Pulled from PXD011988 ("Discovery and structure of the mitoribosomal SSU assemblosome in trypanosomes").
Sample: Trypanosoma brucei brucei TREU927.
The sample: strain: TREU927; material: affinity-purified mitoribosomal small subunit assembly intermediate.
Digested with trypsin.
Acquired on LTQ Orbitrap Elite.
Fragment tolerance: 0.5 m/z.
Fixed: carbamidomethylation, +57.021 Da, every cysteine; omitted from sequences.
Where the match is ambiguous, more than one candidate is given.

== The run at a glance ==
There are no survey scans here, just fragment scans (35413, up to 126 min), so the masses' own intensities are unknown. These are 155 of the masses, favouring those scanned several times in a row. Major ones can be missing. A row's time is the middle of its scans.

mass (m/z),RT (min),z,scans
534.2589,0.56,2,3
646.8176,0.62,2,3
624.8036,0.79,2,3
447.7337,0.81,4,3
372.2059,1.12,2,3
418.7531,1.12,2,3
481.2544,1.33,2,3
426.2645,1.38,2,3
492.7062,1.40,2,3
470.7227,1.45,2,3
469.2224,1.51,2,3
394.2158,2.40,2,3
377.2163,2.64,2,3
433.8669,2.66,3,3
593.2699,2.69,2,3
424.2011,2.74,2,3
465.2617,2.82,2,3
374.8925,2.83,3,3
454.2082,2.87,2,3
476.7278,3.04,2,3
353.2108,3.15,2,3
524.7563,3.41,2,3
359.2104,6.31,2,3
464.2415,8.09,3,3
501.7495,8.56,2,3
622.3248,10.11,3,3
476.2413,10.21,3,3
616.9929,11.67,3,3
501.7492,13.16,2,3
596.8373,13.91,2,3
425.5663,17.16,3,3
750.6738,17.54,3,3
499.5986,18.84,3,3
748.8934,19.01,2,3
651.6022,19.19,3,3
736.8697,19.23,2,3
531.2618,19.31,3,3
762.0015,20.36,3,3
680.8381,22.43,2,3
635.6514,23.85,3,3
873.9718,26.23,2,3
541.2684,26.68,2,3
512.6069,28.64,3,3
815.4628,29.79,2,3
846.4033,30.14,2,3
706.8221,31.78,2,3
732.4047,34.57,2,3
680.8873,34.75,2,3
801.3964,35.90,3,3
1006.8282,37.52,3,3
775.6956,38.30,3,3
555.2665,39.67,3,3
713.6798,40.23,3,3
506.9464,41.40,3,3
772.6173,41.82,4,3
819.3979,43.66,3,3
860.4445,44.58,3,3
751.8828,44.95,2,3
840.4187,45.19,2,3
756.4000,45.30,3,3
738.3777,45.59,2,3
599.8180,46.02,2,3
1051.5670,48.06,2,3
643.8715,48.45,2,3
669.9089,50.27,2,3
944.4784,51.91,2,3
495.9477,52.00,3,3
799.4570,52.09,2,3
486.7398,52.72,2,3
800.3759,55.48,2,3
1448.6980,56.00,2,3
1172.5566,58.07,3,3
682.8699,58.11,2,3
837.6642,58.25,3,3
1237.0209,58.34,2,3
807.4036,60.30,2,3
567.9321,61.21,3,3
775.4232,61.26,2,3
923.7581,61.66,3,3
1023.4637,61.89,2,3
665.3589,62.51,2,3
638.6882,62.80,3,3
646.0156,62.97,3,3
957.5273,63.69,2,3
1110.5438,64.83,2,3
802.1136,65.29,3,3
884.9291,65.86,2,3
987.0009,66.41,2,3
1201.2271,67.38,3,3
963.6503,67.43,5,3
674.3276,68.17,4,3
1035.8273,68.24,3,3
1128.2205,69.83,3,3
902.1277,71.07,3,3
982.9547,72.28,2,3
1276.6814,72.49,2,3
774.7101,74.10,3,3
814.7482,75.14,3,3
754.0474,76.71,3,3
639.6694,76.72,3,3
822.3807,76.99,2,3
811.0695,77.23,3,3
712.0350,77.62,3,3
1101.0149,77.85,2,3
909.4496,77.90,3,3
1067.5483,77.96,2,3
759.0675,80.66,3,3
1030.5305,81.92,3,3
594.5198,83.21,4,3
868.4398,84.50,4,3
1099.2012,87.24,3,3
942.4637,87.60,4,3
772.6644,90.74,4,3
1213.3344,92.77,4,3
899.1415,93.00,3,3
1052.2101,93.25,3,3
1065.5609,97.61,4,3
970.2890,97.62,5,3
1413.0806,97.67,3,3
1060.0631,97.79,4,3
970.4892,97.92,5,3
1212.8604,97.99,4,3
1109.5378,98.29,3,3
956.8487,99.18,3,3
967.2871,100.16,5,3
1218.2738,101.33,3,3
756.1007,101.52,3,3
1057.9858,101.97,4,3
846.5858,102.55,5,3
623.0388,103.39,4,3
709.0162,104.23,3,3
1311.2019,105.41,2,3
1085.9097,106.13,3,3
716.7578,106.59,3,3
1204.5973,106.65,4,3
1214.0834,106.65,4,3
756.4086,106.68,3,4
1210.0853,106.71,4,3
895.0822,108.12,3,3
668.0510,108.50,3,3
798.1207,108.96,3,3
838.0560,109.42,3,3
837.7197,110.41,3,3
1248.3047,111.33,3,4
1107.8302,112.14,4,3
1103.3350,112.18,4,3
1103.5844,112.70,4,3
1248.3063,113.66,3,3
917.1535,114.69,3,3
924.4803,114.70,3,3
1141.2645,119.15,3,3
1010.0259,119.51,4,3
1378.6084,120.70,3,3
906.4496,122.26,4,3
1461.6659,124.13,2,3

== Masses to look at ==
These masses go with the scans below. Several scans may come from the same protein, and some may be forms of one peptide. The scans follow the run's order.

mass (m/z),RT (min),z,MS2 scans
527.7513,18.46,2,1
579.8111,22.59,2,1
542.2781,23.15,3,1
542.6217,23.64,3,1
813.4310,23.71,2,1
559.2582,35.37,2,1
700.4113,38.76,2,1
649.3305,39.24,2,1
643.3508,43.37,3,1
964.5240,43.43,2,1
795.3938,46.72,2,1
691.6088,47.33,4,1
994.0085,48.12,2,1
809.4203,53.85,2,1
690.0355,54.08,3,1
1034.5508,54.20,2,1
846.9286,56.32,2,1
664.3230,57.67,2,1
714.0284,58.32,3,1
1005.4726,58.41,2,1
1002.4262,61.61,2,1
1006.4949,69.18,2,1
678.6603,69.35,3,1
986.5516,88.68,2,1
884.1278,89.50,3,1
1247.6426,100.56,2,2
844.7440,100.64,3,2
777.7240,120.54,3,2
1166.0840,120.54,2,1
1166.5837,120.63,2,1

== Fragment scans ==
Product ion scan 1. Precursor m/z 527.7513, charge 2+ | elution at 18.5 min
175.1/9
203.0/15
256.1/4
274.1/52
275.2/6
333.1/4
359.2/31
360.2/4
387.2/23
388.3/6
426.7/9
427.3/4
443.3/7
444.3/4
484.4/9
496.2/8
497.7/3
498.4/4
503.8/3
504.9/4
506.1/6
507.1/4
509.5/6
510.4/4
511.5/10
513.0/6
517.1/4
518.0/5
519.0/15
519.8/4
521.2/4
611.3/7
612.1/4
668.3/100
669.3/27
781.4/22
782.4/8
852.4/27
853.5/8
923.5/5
Proposed sequence: MAAIGDYASR (confident, 99%)
Assignments: 175.1 y1 or a2; 203.0 b2; 256.1 b3-H2O; 274.1 b3; 333.1 y3; 359.2 a4; 387.2 b4; 388.3 b4 13C; 426.7 y8²⁺; 496.2 y4; 519.0 p-H2O²⁺; 611.3 y5; 668.3 y6; 669.3 y6 13C; 781.4 y7; 782.4 y7 13C; 852.4 y8; 853.5 y8 13C; 923.5 y9

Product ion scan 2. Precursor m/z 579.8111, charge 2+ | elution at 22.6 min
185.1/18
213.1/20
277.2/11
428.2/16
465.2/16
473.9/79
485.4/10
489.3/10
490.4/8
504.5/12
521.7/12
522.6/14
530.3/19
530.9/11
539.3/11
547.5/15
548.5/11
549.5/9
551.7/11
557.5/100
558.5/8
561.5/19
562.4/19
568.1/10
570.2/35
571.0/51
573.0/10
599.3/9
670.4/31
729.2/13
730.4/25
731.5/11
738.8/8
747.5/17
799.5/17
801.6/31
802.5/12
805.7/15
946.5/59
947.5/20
Proposed sequence: VLFELEGSHK (confident, 99%)
Assignments: 185.1 a2; 213.1 b2; 428.2 y4; 473.9 y8²⁺; 489.3 b4; 530.3 y9²⁺; 539.3 y5-H2O; 557.5 y5; 558.5 y5 13C; 571.0 p-H2O²⁺; 670.4 y6; 799.5 y7; 946.5 y8; 947.5 y8 13C

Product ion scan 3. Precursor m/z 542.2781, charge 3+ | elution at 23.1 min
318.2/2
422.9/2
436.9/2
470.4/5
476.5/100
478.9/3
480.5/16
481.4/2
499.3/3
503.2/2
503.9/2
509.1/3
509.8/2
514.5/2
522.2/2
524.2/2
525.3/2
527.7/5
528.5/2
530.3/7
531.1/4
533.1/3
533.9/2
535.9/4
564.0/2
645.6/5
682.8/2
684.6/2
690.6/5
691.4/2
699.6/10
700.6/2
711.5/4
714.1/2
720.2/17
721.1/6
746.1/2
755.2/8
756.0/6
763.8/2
Proposed sequence: TPHYVAPTLDHFAR (probable, 85%)
Assignments: 476.5 y12³⁺; 478.9 y8²⁺; 499.3 b4; 530.3 y4; 564.0 y10²⁺; 714.1 y12²⁺

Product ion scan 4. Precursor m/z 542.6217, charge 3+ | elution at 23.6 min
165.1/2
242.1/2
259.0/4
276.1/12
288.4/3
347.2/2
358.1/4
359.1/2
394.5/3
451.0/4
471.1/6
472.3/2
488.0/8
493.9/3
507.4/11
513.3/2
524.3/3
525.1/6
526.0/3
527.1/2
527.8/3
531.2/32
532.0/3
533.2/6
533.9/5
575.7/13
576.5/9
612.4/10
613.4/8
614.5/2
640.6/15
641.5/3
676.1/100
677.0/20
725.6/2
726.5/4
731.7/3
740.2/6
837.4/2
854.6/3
Proposed sequence: FQAEHPELVPFRR (confident, 99%)
Assignments: 276.1 b2; 288.4 y4²⁺; 347.2 b3; 394.5 y6²⁺; 488.0 y12-H2O³⁺ or y12-NH3³⁺; 507.4 y8²⁺; 640.6 y10²⁺; 676.1 y11²⁺; 726.5 b12²⁺; 740.2 y12²⁺

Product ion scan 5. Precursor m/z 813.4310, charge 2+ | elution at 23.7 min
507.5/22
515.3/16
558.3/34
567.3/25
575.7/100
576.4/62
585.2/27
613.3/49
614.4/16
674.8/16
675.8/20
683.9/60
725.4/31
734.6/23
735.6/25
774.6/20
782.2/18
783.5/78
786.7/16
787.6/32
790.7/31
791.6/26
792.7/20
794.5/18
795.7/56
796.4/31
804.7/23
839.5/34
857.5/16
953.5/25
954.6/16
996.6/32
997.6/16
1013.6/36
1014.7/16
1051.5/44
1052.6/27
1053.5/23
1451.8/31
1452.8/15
Proposed sequence: FQAEHPELVPFRR (confident, 99%)
Assignments: 507.5 y8²⁺; 558.3 y4-NH3; 613.3 b5; 614.4 b5 13C; 787.6 y6; 804.7 p-H2O²⁺; 839.5 b7; 1013.6 y8; 1014.7 y8 13C; 1051.5 b9; 1052.6 b9 13C; 1451.8 b12; 1452.8 b12 13C

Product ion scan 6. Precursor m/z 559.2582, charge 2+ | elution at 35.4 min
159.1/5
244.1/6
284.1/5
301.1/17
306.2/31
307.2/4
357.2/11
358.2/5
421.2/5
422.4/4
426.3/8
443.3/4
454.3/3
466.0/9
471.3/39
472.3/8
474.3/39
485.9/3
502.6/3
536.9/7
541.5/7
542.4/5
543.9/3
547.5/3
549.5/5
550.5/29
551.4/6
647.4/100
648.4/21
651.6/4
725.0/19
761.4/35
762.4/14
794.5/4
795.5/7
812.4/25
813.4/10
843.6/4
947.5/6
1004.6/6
Proposed sequence: LGWNPEDMR (confident, 99%)
Assignments: 159.1 imm W; 306.2 y2; 357.2 b3; 421.2 y3; 443.3 a4; 454.3 b4-NH3; 471.3 b4; 472.3 b4 13C; 474.3 y7²⁺; 550.5 p-H2O²⁺; 647.4 y5; 648.4 y5 13C; 761.4 y6; 762.4 y6 13C; 794.5 b7-H2O; 795.5 b7-NH3; 812.4 b7; 813.4 b7 13C; 947.5 y7

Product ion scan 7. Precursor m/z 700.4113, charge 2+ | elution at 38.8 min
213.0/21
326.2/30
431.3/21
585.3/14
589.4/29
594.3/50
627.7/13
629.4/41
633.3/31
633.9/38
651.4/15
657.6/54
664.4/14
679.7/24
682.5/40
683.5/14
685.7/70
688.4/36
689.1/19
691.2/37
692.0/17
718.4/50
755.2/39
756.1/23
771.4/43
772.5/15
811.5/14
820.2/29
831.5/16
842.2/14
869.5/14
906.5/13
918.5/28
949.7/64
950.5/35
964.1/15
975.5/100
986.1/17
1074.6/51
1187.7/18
Proposed sequence: VLIVGSLESANVAK (confident, 99%)
Assignments: 213.0 b2; 326.2 b3; 431.3 y4; 589.4 y6; 594.3 y12²⁺; 651.4 y13²⁺; 664.4 b7-H2O; 682.5 b7; 683.5 b7 13C; 691.2 p-H2O²⁺; 718.4 y7; 811.5 b8; 831.5 y8; 918.5 y9; 975.5 y10; 1074.6 y11; 1187.7 y12

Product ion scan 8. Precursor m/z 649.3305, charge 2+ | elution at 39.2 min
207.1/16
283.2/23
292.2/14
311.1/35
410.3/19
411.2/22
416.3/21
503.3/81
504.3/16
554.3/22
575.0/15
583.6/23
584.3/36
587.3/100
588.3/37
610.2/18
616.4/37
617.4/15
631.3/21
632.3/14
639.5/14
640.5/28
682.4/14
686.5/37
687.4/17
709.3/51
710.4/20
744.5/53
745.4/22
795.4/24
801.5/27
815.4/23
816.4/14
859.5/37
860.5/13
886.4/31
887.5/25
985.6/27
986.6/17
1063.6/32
Proposed sequence: AYGFDGAISIQR (confident, 99%)
Assignments: 207.1 a2; 292.2 b3; 411.2 a4; 416.3 y3; 503.3 y4; 504.3 y4 13C; 554.3 b5; 616.4 y5; 617.4 y5 13C; 640.5 p-H2O²⁺; 682.4 b7; 687.4 y6; 744.5 y7; 745.4 y7 13C; 795.4 b8; 859.5 y8; 860.5 y8 13C; 1063.6 y10

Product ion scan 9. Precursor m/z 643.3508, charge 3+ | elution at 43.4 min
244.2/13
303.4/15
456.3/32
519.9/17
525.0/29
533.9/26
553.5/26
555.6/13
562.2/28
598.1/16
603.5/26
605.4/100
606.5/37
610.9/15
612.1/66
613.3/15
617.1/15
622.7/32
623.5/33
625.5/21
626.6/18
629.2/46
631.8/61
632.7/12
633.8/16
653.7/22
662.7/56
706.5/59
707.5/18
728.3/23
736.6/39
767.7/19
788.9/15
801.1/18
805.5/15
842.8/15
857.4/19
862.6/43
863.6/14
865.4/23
Proposed sequence: WTSVHVLSGVGVTPVAYR (probable, 90%)
Assignments: 303.4 y5²⁺; 525.0 b10-H2O²⁺; 533.9 b10²⁺; 553.5 y11²⁺ or b11-H2O²⁺; 562.2 b11²⁺; 605.4 y5; 606.5 y5 13C; 612.1 b12²⁺; 653.7 b13-H2O²⁺; 662.7 b13²⁺; 706.5 y6; 707.5 y6 13C; 728.3 y14²⁺; 805.5 y7; 862.6 y8; 863.6 y8 13C

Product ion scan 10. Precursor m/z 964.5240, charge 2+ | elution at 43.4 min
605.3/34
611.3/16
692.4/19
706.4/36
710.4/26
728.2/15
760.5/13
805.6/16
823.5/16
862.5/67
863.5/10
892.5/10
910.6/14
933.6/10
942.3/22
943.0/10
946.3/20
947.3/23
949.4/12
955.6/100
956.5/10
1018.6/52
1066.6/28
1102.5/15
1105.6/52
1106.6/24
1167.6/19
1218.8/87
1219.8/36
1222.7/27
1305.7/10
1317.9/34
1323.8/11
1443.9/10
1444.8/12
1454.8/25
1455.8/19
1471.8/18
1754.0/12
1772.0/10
The same neutral mass as scan 9, at another charge and at about the same time. Recurring here: scan 9's y5, y6, y7, y8 and y14²⁺.
Proposed sequence: WTSVHVLSGVGVTPVAYR (confident, 99%)
Assignments: 605.3 y5; 611.3 b5; 692.4 b6-H2O; 706.4 y6; 710.4 b6; 728.2 y14²⁺; 760.5 b15²⁺; 805.6 y7; 823.5 b7; 862.5 y8; 863.5 y8 13C; 892.5 b8-H2O; 910.6 b8; 955.6 p-H2O²⁺; 1018.6 y10; 1066.6 b10; 1105.6 y11; 1106.6 y11 13C; 1218.8 y12; 1219.8 y12 13C; 1222.7 b12; 1305.7 b13-H2O; 1317.9 y13; 1323.8 b13; 1454.8 y14; 1455.8 y14 13C; 1754.0 b17

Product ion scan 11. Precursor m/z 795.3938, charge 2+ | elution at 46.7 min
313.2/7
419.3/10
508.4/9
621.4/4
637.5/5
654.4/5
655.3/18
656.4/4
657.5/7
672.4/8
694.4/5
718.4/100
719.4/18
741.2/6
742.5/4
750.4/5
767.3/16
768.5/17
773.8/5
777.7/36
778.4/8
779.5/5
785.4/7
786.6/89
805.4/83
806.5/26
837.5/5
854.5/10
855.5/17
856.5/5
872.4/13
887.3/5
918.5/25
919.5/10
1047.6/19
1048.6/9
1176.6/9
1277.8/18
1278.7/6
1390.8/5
Proposed sequence: QALTEELSPSDMLR (confident, 99%)
Assignments: 313.2 b3; 419.3 y3; 621.4 y5; 654.4 b6-H2O; 655.3 b6-NH3; 656.4 b6-NH3 13C; 672.4 b6; 718.4 y6; 719.4 y6 13C; 768.5 b7-NH3; 785.4 b7; 786.6 p-H2O²⁺; 805.4 y7; 806.5 y7 13C; 854.5 b8-H2O; 855.5 b8-NH3; 856.5 b8-NH3 13C; 872.4 b8; 918.5 y8; 919.5 y8 13C; 1047.6 y9; 1048.6 y9 13C; 1176.6 y10; 1277.8 y11; 1278.7 y11 13C; 1390.8 y12

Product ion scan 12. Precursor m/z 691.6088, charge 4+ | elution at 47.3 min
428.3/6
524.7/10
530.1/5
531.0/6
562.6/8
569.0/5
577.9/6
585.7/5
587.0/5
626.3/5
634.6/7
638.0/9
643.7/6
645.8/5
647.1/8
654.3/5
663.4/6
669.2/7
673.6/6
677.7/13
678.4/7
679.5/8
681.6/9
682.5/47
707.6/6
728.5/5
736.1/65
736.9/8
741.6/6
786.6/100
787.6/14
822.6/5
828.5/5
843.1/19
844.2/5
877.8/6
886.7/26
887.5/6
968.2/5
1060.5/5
Proposed sequence: EMLHAVFYSLTGQNLHVTTYGKPR with an M+1 precursor (probable, 90%)
Assignments: 524.7 y14³⁺; 562.6 y15³⁺; 638.0 b11-H2O²⁺; 663.4 b6-H2O; 681.6 b18³⁺ or b6; 707.6 y12²⁺; 736.1 y13²⁺; 786.6 y14²⁺; 822.6 y7; 828.5 b7; 843.1 y15²⁺; 886.7 y16²⁺; 968.2 y17²⁺; 1060.5 b9-H2O

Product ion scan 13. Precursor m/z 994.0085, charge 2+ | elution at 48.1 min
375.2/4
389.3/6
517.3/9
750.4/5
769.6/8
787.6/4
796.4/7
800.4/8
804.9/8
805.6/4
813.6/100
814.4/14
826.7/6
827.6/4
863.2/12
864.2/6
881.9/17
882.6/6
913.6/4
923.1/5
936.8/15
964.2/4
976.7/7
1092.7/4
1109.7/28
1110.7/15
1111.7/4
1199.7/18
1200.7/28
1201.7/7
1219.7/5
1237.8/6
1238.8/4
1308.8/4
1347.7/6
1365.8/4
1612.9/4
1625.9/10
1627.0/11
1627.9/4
Proposed sequence: DFVPYGAKPVIYFDNNK (probable, 90%)
Assignments: 375.2 y3; 750.4 b7; 800.4 y6; 813.6 y14²⁺; 863.2 y15²⁺; 913.6 y7; 936.8 y16²⁺; 1092.7 y9-NH3; 1109.7 y9; 1110.7 y9 13C; 1219.7 y10-H2O; 1237.8 y10; 1238.8 y10 13C; 1308.8 y11; 1347.7 y12-H2O; 1365.8 y12; 1612.9 b14; 1625.9 y14; 1627.0 y14 13C

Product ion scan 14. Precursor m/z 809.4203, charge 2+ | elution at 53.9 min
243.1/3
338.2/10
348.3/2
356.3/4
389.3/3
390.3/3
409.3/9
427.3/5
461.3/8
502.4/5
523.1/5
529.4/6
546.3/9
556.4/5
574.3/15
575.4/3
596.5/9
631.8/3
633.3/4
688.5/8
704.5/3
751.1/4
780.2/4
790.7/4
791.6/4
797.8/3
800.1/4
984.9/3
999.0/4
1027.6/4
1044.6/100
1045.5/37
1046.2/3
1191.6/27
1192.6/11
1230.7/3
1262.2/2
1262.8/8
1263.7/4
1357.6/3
Proposed sequence: ELLAFPENAMLQNK (confident, 99%)
Assignments: 243.1 b2; 338.2 b3-H2O; 356.3 b3; 389.3 y3; 409.3 b4-H2O; 427.3 b4; 502.4 y4; 546.3 a5; 556.4 b5-H2O; 574.3 b5; 575.4 b5 13C; 596.5 y10²⁺; 631.8 y11²⁺; 633.3 y5; 688.5 y12²⁺; 704.5 y6; 1027.6 y9-NH3; 1044.6 y9; 1045.5 y9 13C; 1191.6 y10; 1192.6 y10 13C; 1262.8 y11; 1263.7 y11 13C

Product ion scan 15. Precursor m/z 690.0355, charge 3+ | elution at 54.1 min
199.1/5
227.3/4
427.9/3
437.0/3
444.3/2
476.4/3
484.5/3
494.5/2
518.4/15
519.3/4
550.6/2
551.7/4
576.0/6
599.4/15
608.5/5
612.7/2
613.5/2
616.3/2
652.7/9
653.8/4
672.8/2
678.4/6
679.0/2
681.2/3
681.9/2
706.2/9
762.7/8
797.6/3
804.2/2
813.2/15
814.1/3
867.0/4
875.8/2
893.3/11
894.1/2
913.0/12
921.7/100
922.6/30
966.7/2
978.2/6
Proposed sequence: LLGCTIDASQVLLAHTPMK (confident, 99%)
Assignments: 199.1 a2; 227.3 b2; 444.3 b4; 476.4 y4; 652.7 y18³⁺; 706.2 y13²⁺; 762.7 y14²⁺; 797.6 y7; 813.2 y15²⁺; 893.3 y16²⁺; 921.7 y17²⁺; 978.2 y18²⁺

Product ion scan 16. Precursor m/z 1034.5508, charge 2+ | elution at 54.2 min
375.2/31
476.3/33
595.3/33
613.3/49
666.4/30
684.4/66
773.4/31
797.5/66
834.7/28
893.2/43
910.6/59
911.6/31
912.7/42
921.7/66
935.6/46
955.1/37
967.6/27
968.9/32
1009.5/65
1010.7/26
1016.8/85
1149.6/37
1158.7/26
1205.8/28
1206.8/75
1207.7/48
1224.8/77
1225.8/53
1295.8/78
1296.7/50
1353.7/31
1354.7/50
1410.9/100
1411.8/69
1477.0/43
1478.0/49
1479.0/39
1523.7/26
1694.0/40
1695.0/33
Same neutral mass as scan 15, at another charge and at about the same time. Recurring here: that scan's y4, y7, y16²⁺ and y17²⁺.
Proposed sequence: LLGCTIDASQVLLAHTPMK (confident, 99%)
Assignments: 375.2 y3; 476.3 y4; 613.3 y5; 684.4 y6; 773.4 b7; 797.5 y7; 893.2 y16²⁺; 910.6 y8; 911.6 y8 13C; 921.7 y17²⁺; 1009.5 y9; 1158.7 b11; 1224.8 y11; 1225.8 y11 13C; 1295.8 y12; 1296.7 y12 13C; 1410.9 y13; 1411.8 y13 13C; 1523.7 y14; 1694.0 b16; 1695.0 b16 13C

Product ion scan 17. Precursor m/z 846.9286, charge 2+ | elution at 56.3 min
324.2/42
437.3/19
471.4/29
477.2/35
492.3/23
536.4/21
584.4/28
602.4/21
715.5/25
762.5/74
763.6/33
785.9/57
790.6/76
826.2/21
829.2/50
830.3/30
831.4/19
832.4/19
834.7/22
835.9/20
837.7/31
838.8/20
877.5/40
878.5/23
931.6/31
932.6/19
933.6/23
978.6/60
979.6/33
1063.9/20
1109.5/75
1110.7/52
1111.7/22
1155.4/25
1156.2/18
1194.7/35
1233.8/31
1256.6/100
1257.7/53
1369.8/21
Proposed sequence: IPLLFMTN(+0.98)GGGVSEEK (confident, 99%)
Assignments: 324.2 b3; 437.3 b4; 492.3 y4; 584.4 b5; 715.5 b6; 762.5 y8; 763.6 y8 13C; 790.6 y15²⁺; 837.7 p-H2O²⁺; 877.5 y9; 878.5 y9 13C; 931.6 b8; 932.6 b8 13C; 978.6 y10; 979.6 y10 13C; 1109.5 y11; 1110.7 y11 13C; 1256.6 y12; 1257.7 y12 13C; 1369.8 y13

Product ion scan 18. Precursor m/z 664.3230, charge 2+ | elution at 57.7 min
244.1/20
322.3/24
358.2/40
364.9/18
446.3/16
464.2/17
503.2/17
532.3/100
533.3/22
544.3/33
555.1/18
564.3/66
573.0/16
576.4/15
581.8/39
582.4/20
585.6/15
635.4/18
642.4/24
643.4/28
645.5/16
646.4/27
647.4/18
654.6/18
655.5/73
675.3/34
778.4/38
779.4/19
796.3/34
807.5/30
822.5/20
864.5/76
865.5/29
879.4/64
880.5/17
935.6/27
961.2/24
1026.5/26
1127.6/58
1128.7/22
Proposed sequence: TVTFGFMWNPK (probable, 90%)
Assignments: 244.1 y2; 358.2 y3; 544.3 y4; 564.3 y9²⁺; 655.5 p-H2O²⁺; 675.3 y5; 822.5 y6; 879.4 y7; 880.5 y7 13C; 1026.5 y8; 1127.6 y9; 1128.7 y9 13C

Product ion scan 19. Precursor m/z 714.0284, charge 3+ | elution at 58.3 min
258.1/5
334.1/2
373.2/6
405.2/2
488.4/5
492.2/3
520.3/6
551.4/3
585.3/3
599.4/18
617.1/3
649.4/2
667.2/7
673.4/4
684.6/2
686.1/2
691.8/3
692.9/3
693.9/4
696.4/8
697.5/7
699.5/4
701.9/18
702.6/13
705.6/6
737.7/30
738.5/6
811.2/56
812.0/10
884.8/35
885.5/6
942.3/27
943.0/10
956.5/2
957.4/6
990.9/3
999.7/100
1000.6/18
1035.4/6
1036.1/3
Proposed sequence: AADDFFAGLMQSSNPVITKK (confident, 99%)
Assignments: 258.1 b3; 373.2 b4; 520.3 b5; 551.4 y10²⁺; 673.4 y12²⁺; 692.9 y13-H2O²⁺; 701.9 y13²⁺; 737.7 y14²⁺; 811.2 y15²⁺; 884.8 y16²⁺; 942.3 y17²⁺; 999.7 y18²⁺

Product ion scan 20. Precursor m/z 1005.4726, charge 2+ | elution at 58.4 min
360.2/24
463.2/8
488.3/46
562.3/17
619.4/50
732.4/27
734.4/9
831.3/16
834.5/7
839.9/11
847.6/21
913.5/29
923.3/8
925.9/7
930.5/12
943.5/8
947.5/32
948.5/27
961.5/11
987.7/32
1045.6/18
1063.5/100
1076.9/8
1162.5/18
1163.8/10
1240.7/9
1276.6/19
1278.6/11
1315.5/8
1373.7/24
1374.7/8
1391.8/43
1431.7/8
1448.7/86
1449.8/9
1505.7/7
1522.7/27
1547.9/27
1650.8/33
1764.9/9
Proposed sequence: AIFMVGDNVDTDIMGANAR (confident, 99%)
Assignments: 360.2 y3; 463.2 b4; 488.3 y5; 562.3 b5; 619.4 y6 or b6; 732.4 y7; 734.4 b7; 831.3 b8-NH3; 839.9 y16²⁺; 847.6 y8; 913.5 y17²⁺; 930.5 b9-NH3 or y9-H2O; 947.5 b9; 1045.6 b10-NH3 or y10-H2O; 1063.5 y10; 1162.5 y11; 1163.8 b11; 1276.6 y12; 1278.6 b12; 1373.7 b13-H2O or y13-H2O; 1391.8 y13; 1431.7 y14-NH3; 1448.7 y14; 1449.8 y14 13C; 1505.7 b14-NH3; 1522.7 b14; 1547.9 y15; 1650.8 b16; 1764.9 b17

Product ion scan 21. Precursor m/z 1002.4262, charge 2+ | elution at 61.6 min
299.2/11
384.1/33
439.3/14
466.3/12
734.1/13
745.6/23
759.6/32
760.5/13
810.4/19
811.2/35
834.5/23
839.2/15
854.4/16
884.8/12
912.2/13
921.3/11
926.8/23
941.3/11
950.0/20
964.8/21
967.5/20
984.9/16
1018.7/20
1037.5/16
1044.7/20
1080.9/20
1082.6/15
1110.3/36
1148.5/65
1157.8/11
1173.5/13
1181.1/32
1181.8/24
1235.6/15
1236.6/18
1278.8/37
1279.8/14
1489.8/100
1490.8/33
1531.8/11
Proposed sequence: YYGMPNPVDLHEDYGFS (confident, 99%)
Assignments: 299.2 a2; 384.1 b3; 745.6 y13²⁺; 811.2 y14²⁺; 854.4 y7; 912.2 y16-H2O²⁺; 921.3 y16²⁺; 950.0 b16²⁺; 967.5 y8; 1037.5 b9; 1082.6 y9; 1181.8 y10; 1278.8 y11; 1279.8 y11 13C; 1489.8 y13; 1490.8 y13 13C; 1531.8 b13

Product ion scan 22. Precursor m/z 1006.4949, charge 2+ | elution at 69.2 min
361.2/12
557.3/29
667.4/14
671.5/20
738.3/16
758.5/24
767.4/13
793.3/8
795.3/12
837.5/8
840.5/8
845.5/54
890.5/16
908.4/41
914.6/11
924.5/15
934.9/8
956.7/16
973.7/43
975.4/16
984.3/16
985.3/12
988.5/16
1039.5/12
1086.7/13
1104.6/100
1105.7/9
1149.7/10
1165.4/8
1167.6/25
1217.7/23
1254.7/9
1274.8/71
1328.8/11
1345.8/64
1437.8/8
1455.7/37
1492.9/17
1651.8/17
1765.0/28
Proposed sequence: AADDFFAGLMQSSNPVITK (confident, 99%)
Assignments: 361.2 y3; 557.3 y5; 667.4 b6; 671.5 y6; 738.3 b7; 758.5 y7; 767.4 a8; 795.3 b8; 845.5 y8; 890.5 b9-H2O; 908.4 b9; 973.7 y9; 1039.5 b10; 1086.7 y10-H2O; 1104.6 y10; 1105.7 y10 13C; 1149.7 b11-H2O; 1167.6 b11; 1217.7 y11; 1254.7 b12; 1274.8 y12; 1328.8 y13-NH3; 1345.8 y13; 1437.8 b14-H2O; 1455.7 b14; 1492.9 y14; 1651.8 b16; 1765.0 b17

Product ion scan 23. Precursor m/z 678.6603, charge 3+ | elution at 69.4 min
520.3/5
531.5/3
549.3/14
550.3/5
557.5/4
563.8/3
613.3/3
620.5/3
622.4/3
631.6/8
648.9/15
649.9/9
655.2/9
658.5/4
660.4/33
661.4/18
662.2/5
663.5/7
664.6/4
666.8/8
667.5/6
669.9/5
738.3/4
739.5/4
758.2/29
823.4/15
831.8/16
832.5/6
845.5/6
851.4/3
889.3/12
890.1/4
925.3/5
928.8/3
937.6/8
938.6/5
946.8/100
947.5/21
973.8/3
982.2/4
Proposed sequence: no confident match

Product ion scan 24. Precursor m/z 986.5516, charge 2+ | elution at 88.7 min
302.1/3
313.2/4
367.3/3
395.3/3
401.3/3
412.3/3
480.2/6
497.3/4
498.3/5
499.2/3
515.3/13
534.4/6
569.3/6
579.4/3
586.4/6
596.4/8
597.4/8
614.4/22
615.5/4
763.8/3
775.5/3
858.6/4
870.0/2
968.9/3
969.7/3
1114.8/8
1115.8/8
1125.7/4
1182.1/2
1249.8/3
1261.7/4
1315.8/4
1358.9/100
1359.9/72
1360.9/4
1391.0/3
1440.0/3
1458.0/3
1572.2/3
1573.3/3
Proposed sequence: VSDVNVPFPEIAAVFVLR (probable, 90%)
Assignments: 302.1 b3; 401.3 b4; 497.3 b5-H2O; 498.3 b5-NH3; 515.3 b5; 534.4 y4; 586.4 a6; 596.4 b6-H2O; 597.4 b6-NH3; 614.4 b6; 775.5 y7; 858.6 b8; 1114.8 y10; 1261.7 y11; 1358.9 y12; 1359.9 y12 13C; 1440.0 y13-H2O; 1458.0 y13

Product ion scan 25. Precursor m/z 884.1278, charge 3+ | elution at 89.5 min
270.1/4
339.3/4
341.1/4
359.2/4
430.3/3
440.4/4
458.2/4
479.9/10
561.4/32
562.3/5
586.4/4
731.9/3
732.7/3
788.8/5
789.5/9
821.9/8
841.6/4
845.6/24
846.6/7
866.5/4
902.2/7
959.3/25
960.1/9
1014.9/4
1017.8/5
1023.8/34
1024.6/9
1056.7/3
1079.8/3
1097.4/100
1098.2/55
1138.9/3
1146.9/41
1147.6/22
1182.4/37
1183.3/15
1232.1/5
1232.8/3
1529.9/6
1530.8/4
Proposed sequence: TSVAVFENILNDLIYPCDVVGRR (confident, 99%)
Assignments: 270.1 b3-H2O; 341.1 b4-H2O; 359.2 b4; 430.3 a5; 440.4 b5-H2O; 458.2 b5; 479.9 y8²⁺; 561.4 y9²⁺; 586.4 y5; 821.9 y21³⁺; 845.6 y14²⁺; 902.2 y15²⁺; 959.3 y16²⁺; 1023.8 y17²⁺; 1097.4 y18²⁺; 1146.9 y19²⁺; 1182.4 y20²⁺; 1232.1 y21²⁺; 1529.9 b14; 1530.8 b14 13C

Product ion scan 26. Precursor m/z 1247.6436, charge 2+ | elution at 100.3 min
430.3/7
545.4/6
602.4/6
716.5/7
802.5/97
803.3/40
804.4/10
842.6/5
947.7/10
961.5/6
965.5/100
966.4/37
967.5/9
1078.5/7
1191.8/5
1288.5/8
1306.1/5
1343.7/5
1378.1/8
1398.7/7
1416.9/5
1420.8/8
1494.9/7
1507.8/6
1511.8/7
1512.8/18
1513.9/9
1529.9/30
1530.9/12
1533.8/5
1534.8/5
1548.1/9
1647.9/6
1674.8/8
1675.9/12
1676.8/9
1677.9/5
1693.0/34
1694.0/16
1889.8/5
Proposed sequence: TSVAVFENILNDLIYPCDVVGR (probable, 90%)
Assignments: 545.4 y5; 716.5 b7-H2O; 802.5 y7; 803.3 y7 13C; 961.5 b9; 965.5 y8; 966.4 y8 13C; 1078.5 y9; 1191.8 y10; 1398.7 b13-H2O; 1416.9 b13; 1420.8 y12; 1511.8 b14-H2O; 1512.8 b14-NH3; 1513.9 b14-NH3 13C; 1529.9 b14; 1530.9 b14 13C; 1533.8 y13; 1534.8 y13 13C; 1674.8 b15-H2O; 1675.9 b15-NH3; 1676.8 b15-NH3 13C; 1693.0 b15; 1694.0 b15 13C

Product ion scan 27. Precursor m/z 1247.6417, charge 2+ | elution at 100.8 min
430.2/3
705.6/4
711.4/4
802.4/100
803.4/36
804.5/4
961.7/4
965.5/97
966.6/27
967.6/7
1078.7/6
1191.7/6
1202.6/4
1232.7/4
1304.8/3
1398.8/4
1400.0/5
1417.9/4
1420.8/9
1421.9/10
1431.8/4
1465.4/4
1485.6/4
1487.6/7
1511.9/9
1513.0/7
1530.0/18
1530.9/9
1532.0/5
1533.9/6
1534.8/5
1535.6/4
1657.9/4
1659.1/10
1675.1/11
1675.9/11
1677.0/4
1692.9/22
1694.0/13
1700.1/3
Same precursor as scan 26. The peaks in common include scan 26's b14, b15, y7, y8, y9, y10, y12 and y13.
Proposed sequence: TSVAVFENILNDLIYPCDVVGR (probable, 90%)
Assignments: 705.6 y6; 802.4 y7; 803.4 y7 13C; 961.7 b9; 965.5 y8; 966.6 y8 13C; 1078.7 y9; 1191.7 y10; 1398.8 b13-H2O; 1420.8 y12; 1421.9 y12 13C; 1511.9 b14-H2O; 1530.0 b14; 1530.9 b14 13C; 1533.9 y13; 1534.8 y13 13C; 1675.1 b15-H2O; 1675.9 b15-H2O 13C; 1692.9 b15; 1694.0 b15 13C

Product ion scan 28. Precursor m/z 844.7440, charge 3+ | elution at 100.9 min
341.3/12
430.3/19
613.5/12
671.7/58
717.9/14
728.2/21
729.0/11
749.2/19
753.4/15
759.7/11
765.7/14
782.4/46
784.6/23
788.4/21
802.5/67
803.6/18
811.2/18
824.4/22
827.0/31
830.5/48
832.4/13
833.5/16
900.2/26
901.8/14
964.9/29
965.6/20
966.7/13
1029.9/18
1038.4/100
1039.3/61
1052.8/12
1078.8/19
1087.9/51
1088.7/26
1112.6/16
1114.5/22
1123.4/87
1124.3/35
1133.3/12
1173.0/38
Relative to scan 25, this peptide measures about 118.15 Da lighter. Shifted by that mass, divided by the ion's charge: scan 25's y17²⁺ to 964.9 (y16²⁺ here), y18²⁺ to 1038.4 (y17²⁺ here), y19²⁺ to 1087.9 (y18²⁺ here), y20²⁺ to 1123.4 (y19²⁺ here), y21²⁺ to 1173.0 (y20²⁺ here).
Proposed sequence: TSVAVFENILNDLIYPCDVVGR with a potassium ion in place of a proton (+37.956 Da) (unlocalised) (probable, 90%)
Assignments: 341.3 b4-H2O; 430.3 y4; 671.7 b12²⁺; 728.2 b13²⁺; 784.6 b14²⁺; 802.5 y7; 803.6 y7 13C; 824.4 y14²⁺; 964.9 y16²⁺; 965.6 y8; 966.7 y8 13C; 1038.4 y17²⁺; 1078.8 y9 or y18-H2O²⁺; 1087.9 y18²⁺; 1112.6 b10; 1123.4 y19²⁺; 1173.0 y20²⁺

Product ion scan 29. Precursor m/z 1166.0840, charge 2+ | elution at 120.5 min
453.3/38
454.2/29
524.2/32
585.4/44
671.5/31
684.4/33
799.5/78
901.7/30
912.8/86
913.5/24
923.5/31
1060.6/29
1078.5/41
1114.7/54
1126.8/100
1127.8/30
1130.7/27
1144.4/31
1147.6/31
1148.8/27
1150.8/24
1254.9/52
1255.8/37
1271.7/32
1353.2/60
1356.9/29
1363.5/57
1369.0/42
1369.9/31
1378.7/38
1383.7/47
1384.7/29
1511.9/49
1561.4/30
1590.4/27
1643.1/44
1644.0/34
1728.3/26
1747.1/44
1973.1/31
Proposed sequence: EPEDAFCDIQTIIDVLLSPR (probable, 90%)
Assignments: 453.3 b4-H2O; 524.2 b5-H2O; 585.4 y5; 671.5 b6-H2O; 684.4 y6; 799.5 y7; 912.8 y8; 1126.8 y10; 1127.8 y10 13C; 1254.9 y11; 1255.8 y11 13C; 1643.1 y14; 1644.0 y14 13C; 1747.1 b15; 1973.1 b17

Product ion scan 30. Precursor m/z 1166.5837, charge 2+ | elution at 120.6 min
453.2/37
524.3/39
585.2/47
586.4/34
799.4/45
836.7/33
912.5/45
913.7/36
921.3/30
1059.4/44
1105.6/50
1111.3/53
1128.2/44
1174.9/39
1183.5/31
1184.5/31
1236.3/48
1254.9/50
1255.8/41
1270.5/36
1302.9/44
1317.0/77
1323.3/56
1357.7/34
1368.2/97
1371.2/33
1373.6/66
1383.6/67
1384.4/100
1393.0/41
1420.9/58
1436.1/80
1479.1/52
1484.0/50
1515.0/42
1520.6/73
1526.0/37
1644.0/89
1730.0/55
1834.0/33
Proposed sequence: EPEDAFCDIQTIIDVLLSPR with an M+1 precursor (possible, 50%); else EPEDAFCDIQ(+0.98)TIIDVLLSPR (unlikely, 20%)
Either deamidation, or the instrument picked a heavier isotope.
Assignments, taking the likeliest candidate: 453.2 b4-H2O; 585.2 y5; 799.4 y7; 912.5 y8; 1059.4 b9-H2O; 1254.9 y11; 1255.8 y11 13C

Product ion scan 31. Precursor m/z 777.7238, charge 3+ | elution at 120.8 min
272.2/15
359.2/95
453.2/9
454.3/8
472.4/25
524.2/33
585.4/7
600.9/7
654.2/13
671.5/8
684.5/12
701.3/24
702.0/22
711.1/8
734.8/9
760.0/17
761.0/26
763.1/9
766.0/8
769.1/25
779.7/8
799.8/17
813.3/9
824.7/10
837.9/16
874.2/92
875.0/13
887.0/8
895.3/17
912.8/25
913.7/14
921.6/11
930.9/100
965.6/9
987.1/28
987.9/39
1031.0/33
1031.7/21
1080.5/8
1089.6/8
Proposed sequence: EPEDAFCDIQTIIDVLLSPR (probable, 90%)
Assignments: 272.2 y2; 359.2 y3; 453.2 b4-H2O; 472.4 y4; 524.2 b5-H2O; 585.4 y5; 654.2 b11²⁺; 684.5 y6; 824.7 b14²⁺; 874.2 b15²⁺; 921.6 b16-H2O²⁺; 930.9 b16²⁺ or y16²⁺; 987.1 b17²⁺; 1031.0 b18²⁺

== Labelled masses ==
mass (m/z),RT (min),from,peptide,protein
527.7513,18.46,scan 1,MAAIGDYASR,Uncharacterized protein (Q38DW6)
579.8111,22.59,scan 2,VLFELEGSHK,40S ribosomal protein S7 (Q38FD9)
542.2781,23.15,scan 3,TPHYVAPTLDHFAR,Uncharacterized protein (Q38DW6)
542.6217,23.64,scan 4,FQAEHPELVPFRR,Uncharacterized protein (Q38DW6)
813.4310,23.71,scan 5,FQAEHPELVPFRR,Uncharacterized protein (Q38DW6)
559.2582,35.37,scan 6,LGWNPEDMR,Uncharacterized protein (Q38DW6)
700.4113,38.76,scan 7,VLIVGSLESANVAK,Uncharacterized protein (Q38DW6)
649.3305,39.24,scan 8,AYGFDGAISIQR,Uncharacterized protein (Q38DW6)
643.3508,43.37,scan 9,WTSVHVLSGVGVTPVAYR,Uncharacterized protein (Q38DW6)
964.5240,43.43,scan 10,WTSVHVLSGVGVTPVAYR,Uncharacterized protein (Q38DW6)
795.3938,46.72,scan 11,QALTEELSPSDMLR,Uncharacterized protein (Q38DW6)
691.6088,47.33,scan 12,EMLHAVFYSLTGQNLHVTTYGKPR with an M+1 precursor,Uncharacterized protein (Q38DW6)
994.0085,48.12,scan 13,DFVPYGAKPVIYFDNNK,Uncharacterized protein (Q38DW6)
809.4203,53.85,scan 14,ELLAFPENAMLQNK,Uncharacterized protein (Q38DW6)
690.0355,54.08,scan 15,LLGCTIDASQVLLAHTPMK,Uncharacterized protein (Q38DW6)
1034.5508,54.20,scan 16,LLGCTIDASQVLLAHTPMK,Uncharacterized protein (Q38DW6)
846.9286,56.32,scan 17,IPLLFMTN(+0.98)GGGVSEEK,Uncharacterized protein (Q38DW6)
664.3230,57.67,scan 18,TVTFGFMWNPK,40S ribosomal protein S7 (Q38FD9)
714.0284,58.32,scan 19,AADDFFAGLMQSSNPVITKK,Uncharacterized protein (Q38DW6)
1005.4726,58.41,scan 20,AIFMVGDNVDTDIMGANAR,Uncharacterized protein (Q38DW6)
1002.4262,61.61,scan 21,YYGMPNPVDLHEDYGFS,Uncharacterized protein (Q38DW6)
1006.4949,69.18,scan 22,AADDFFAGLMQSSNPVITK,Uncharacterized protein (Q38DW6)
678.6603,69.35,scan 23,no label,-
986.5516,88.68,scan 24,VSDVNVPFPEIAAVFVLR,Uncharacterized protein (Q38DW6)
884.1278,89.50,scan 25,TSVAVFENILNDLIYPCDVVGRR,40S ribosomal protein S7 (Q38FD9)
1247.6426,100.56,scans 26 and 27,TSVAVFENILNDLIYPCDVVGR,40S ribosomal protein S7 (Q38FD9)
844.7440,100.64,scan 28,TSVAVFENILNDLIYPCDVVGR + a potassium ion in place of a proton (+37.956 Da) (site open),40S ribosomal protein S7 (Q38FD9)
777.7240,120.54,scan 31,EPEDAFCDIQTIIDVLLSPR,Uncharacterized protein (Q38DW6)
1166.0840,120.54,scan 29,EPEDAFCDIQTIIDVLLSPR,Uncharacterized protein (Q38DW6)
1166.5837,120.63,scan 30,EPEDAFCDIQTIIDVLLSPR with an M+1 precursor (uncertain),"Uncharacterized protein (Q38DW6), if the peptide is right"

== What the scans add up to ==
- Scans 1, 3, 4, 5, 6, 7, 8, 9, 10, 11, 12, 13, 14, 15, 16, 17, 19, 20, 21, 22, 24, 29 and 31: 19 peptides of Uncharacterized protein (Tb09.211.1880, Q38DW6). These scans cover residues 30-49, 61-74, 91-117, 201-216, 224-242, 253-291, 298-335, 375-398, 416-443, 447-464, 483-510 and 513-529 of its 529 residues. Scan 30 may belong here too.
- Scans 2, 18, 25, 26, 27 and 28: 4 peptides of 40S ribosomal protein S7 (Tb09.160.2550, Q38FD9). These scans cover residues 28-37, 122-144 and 185-195 of its 202 residues.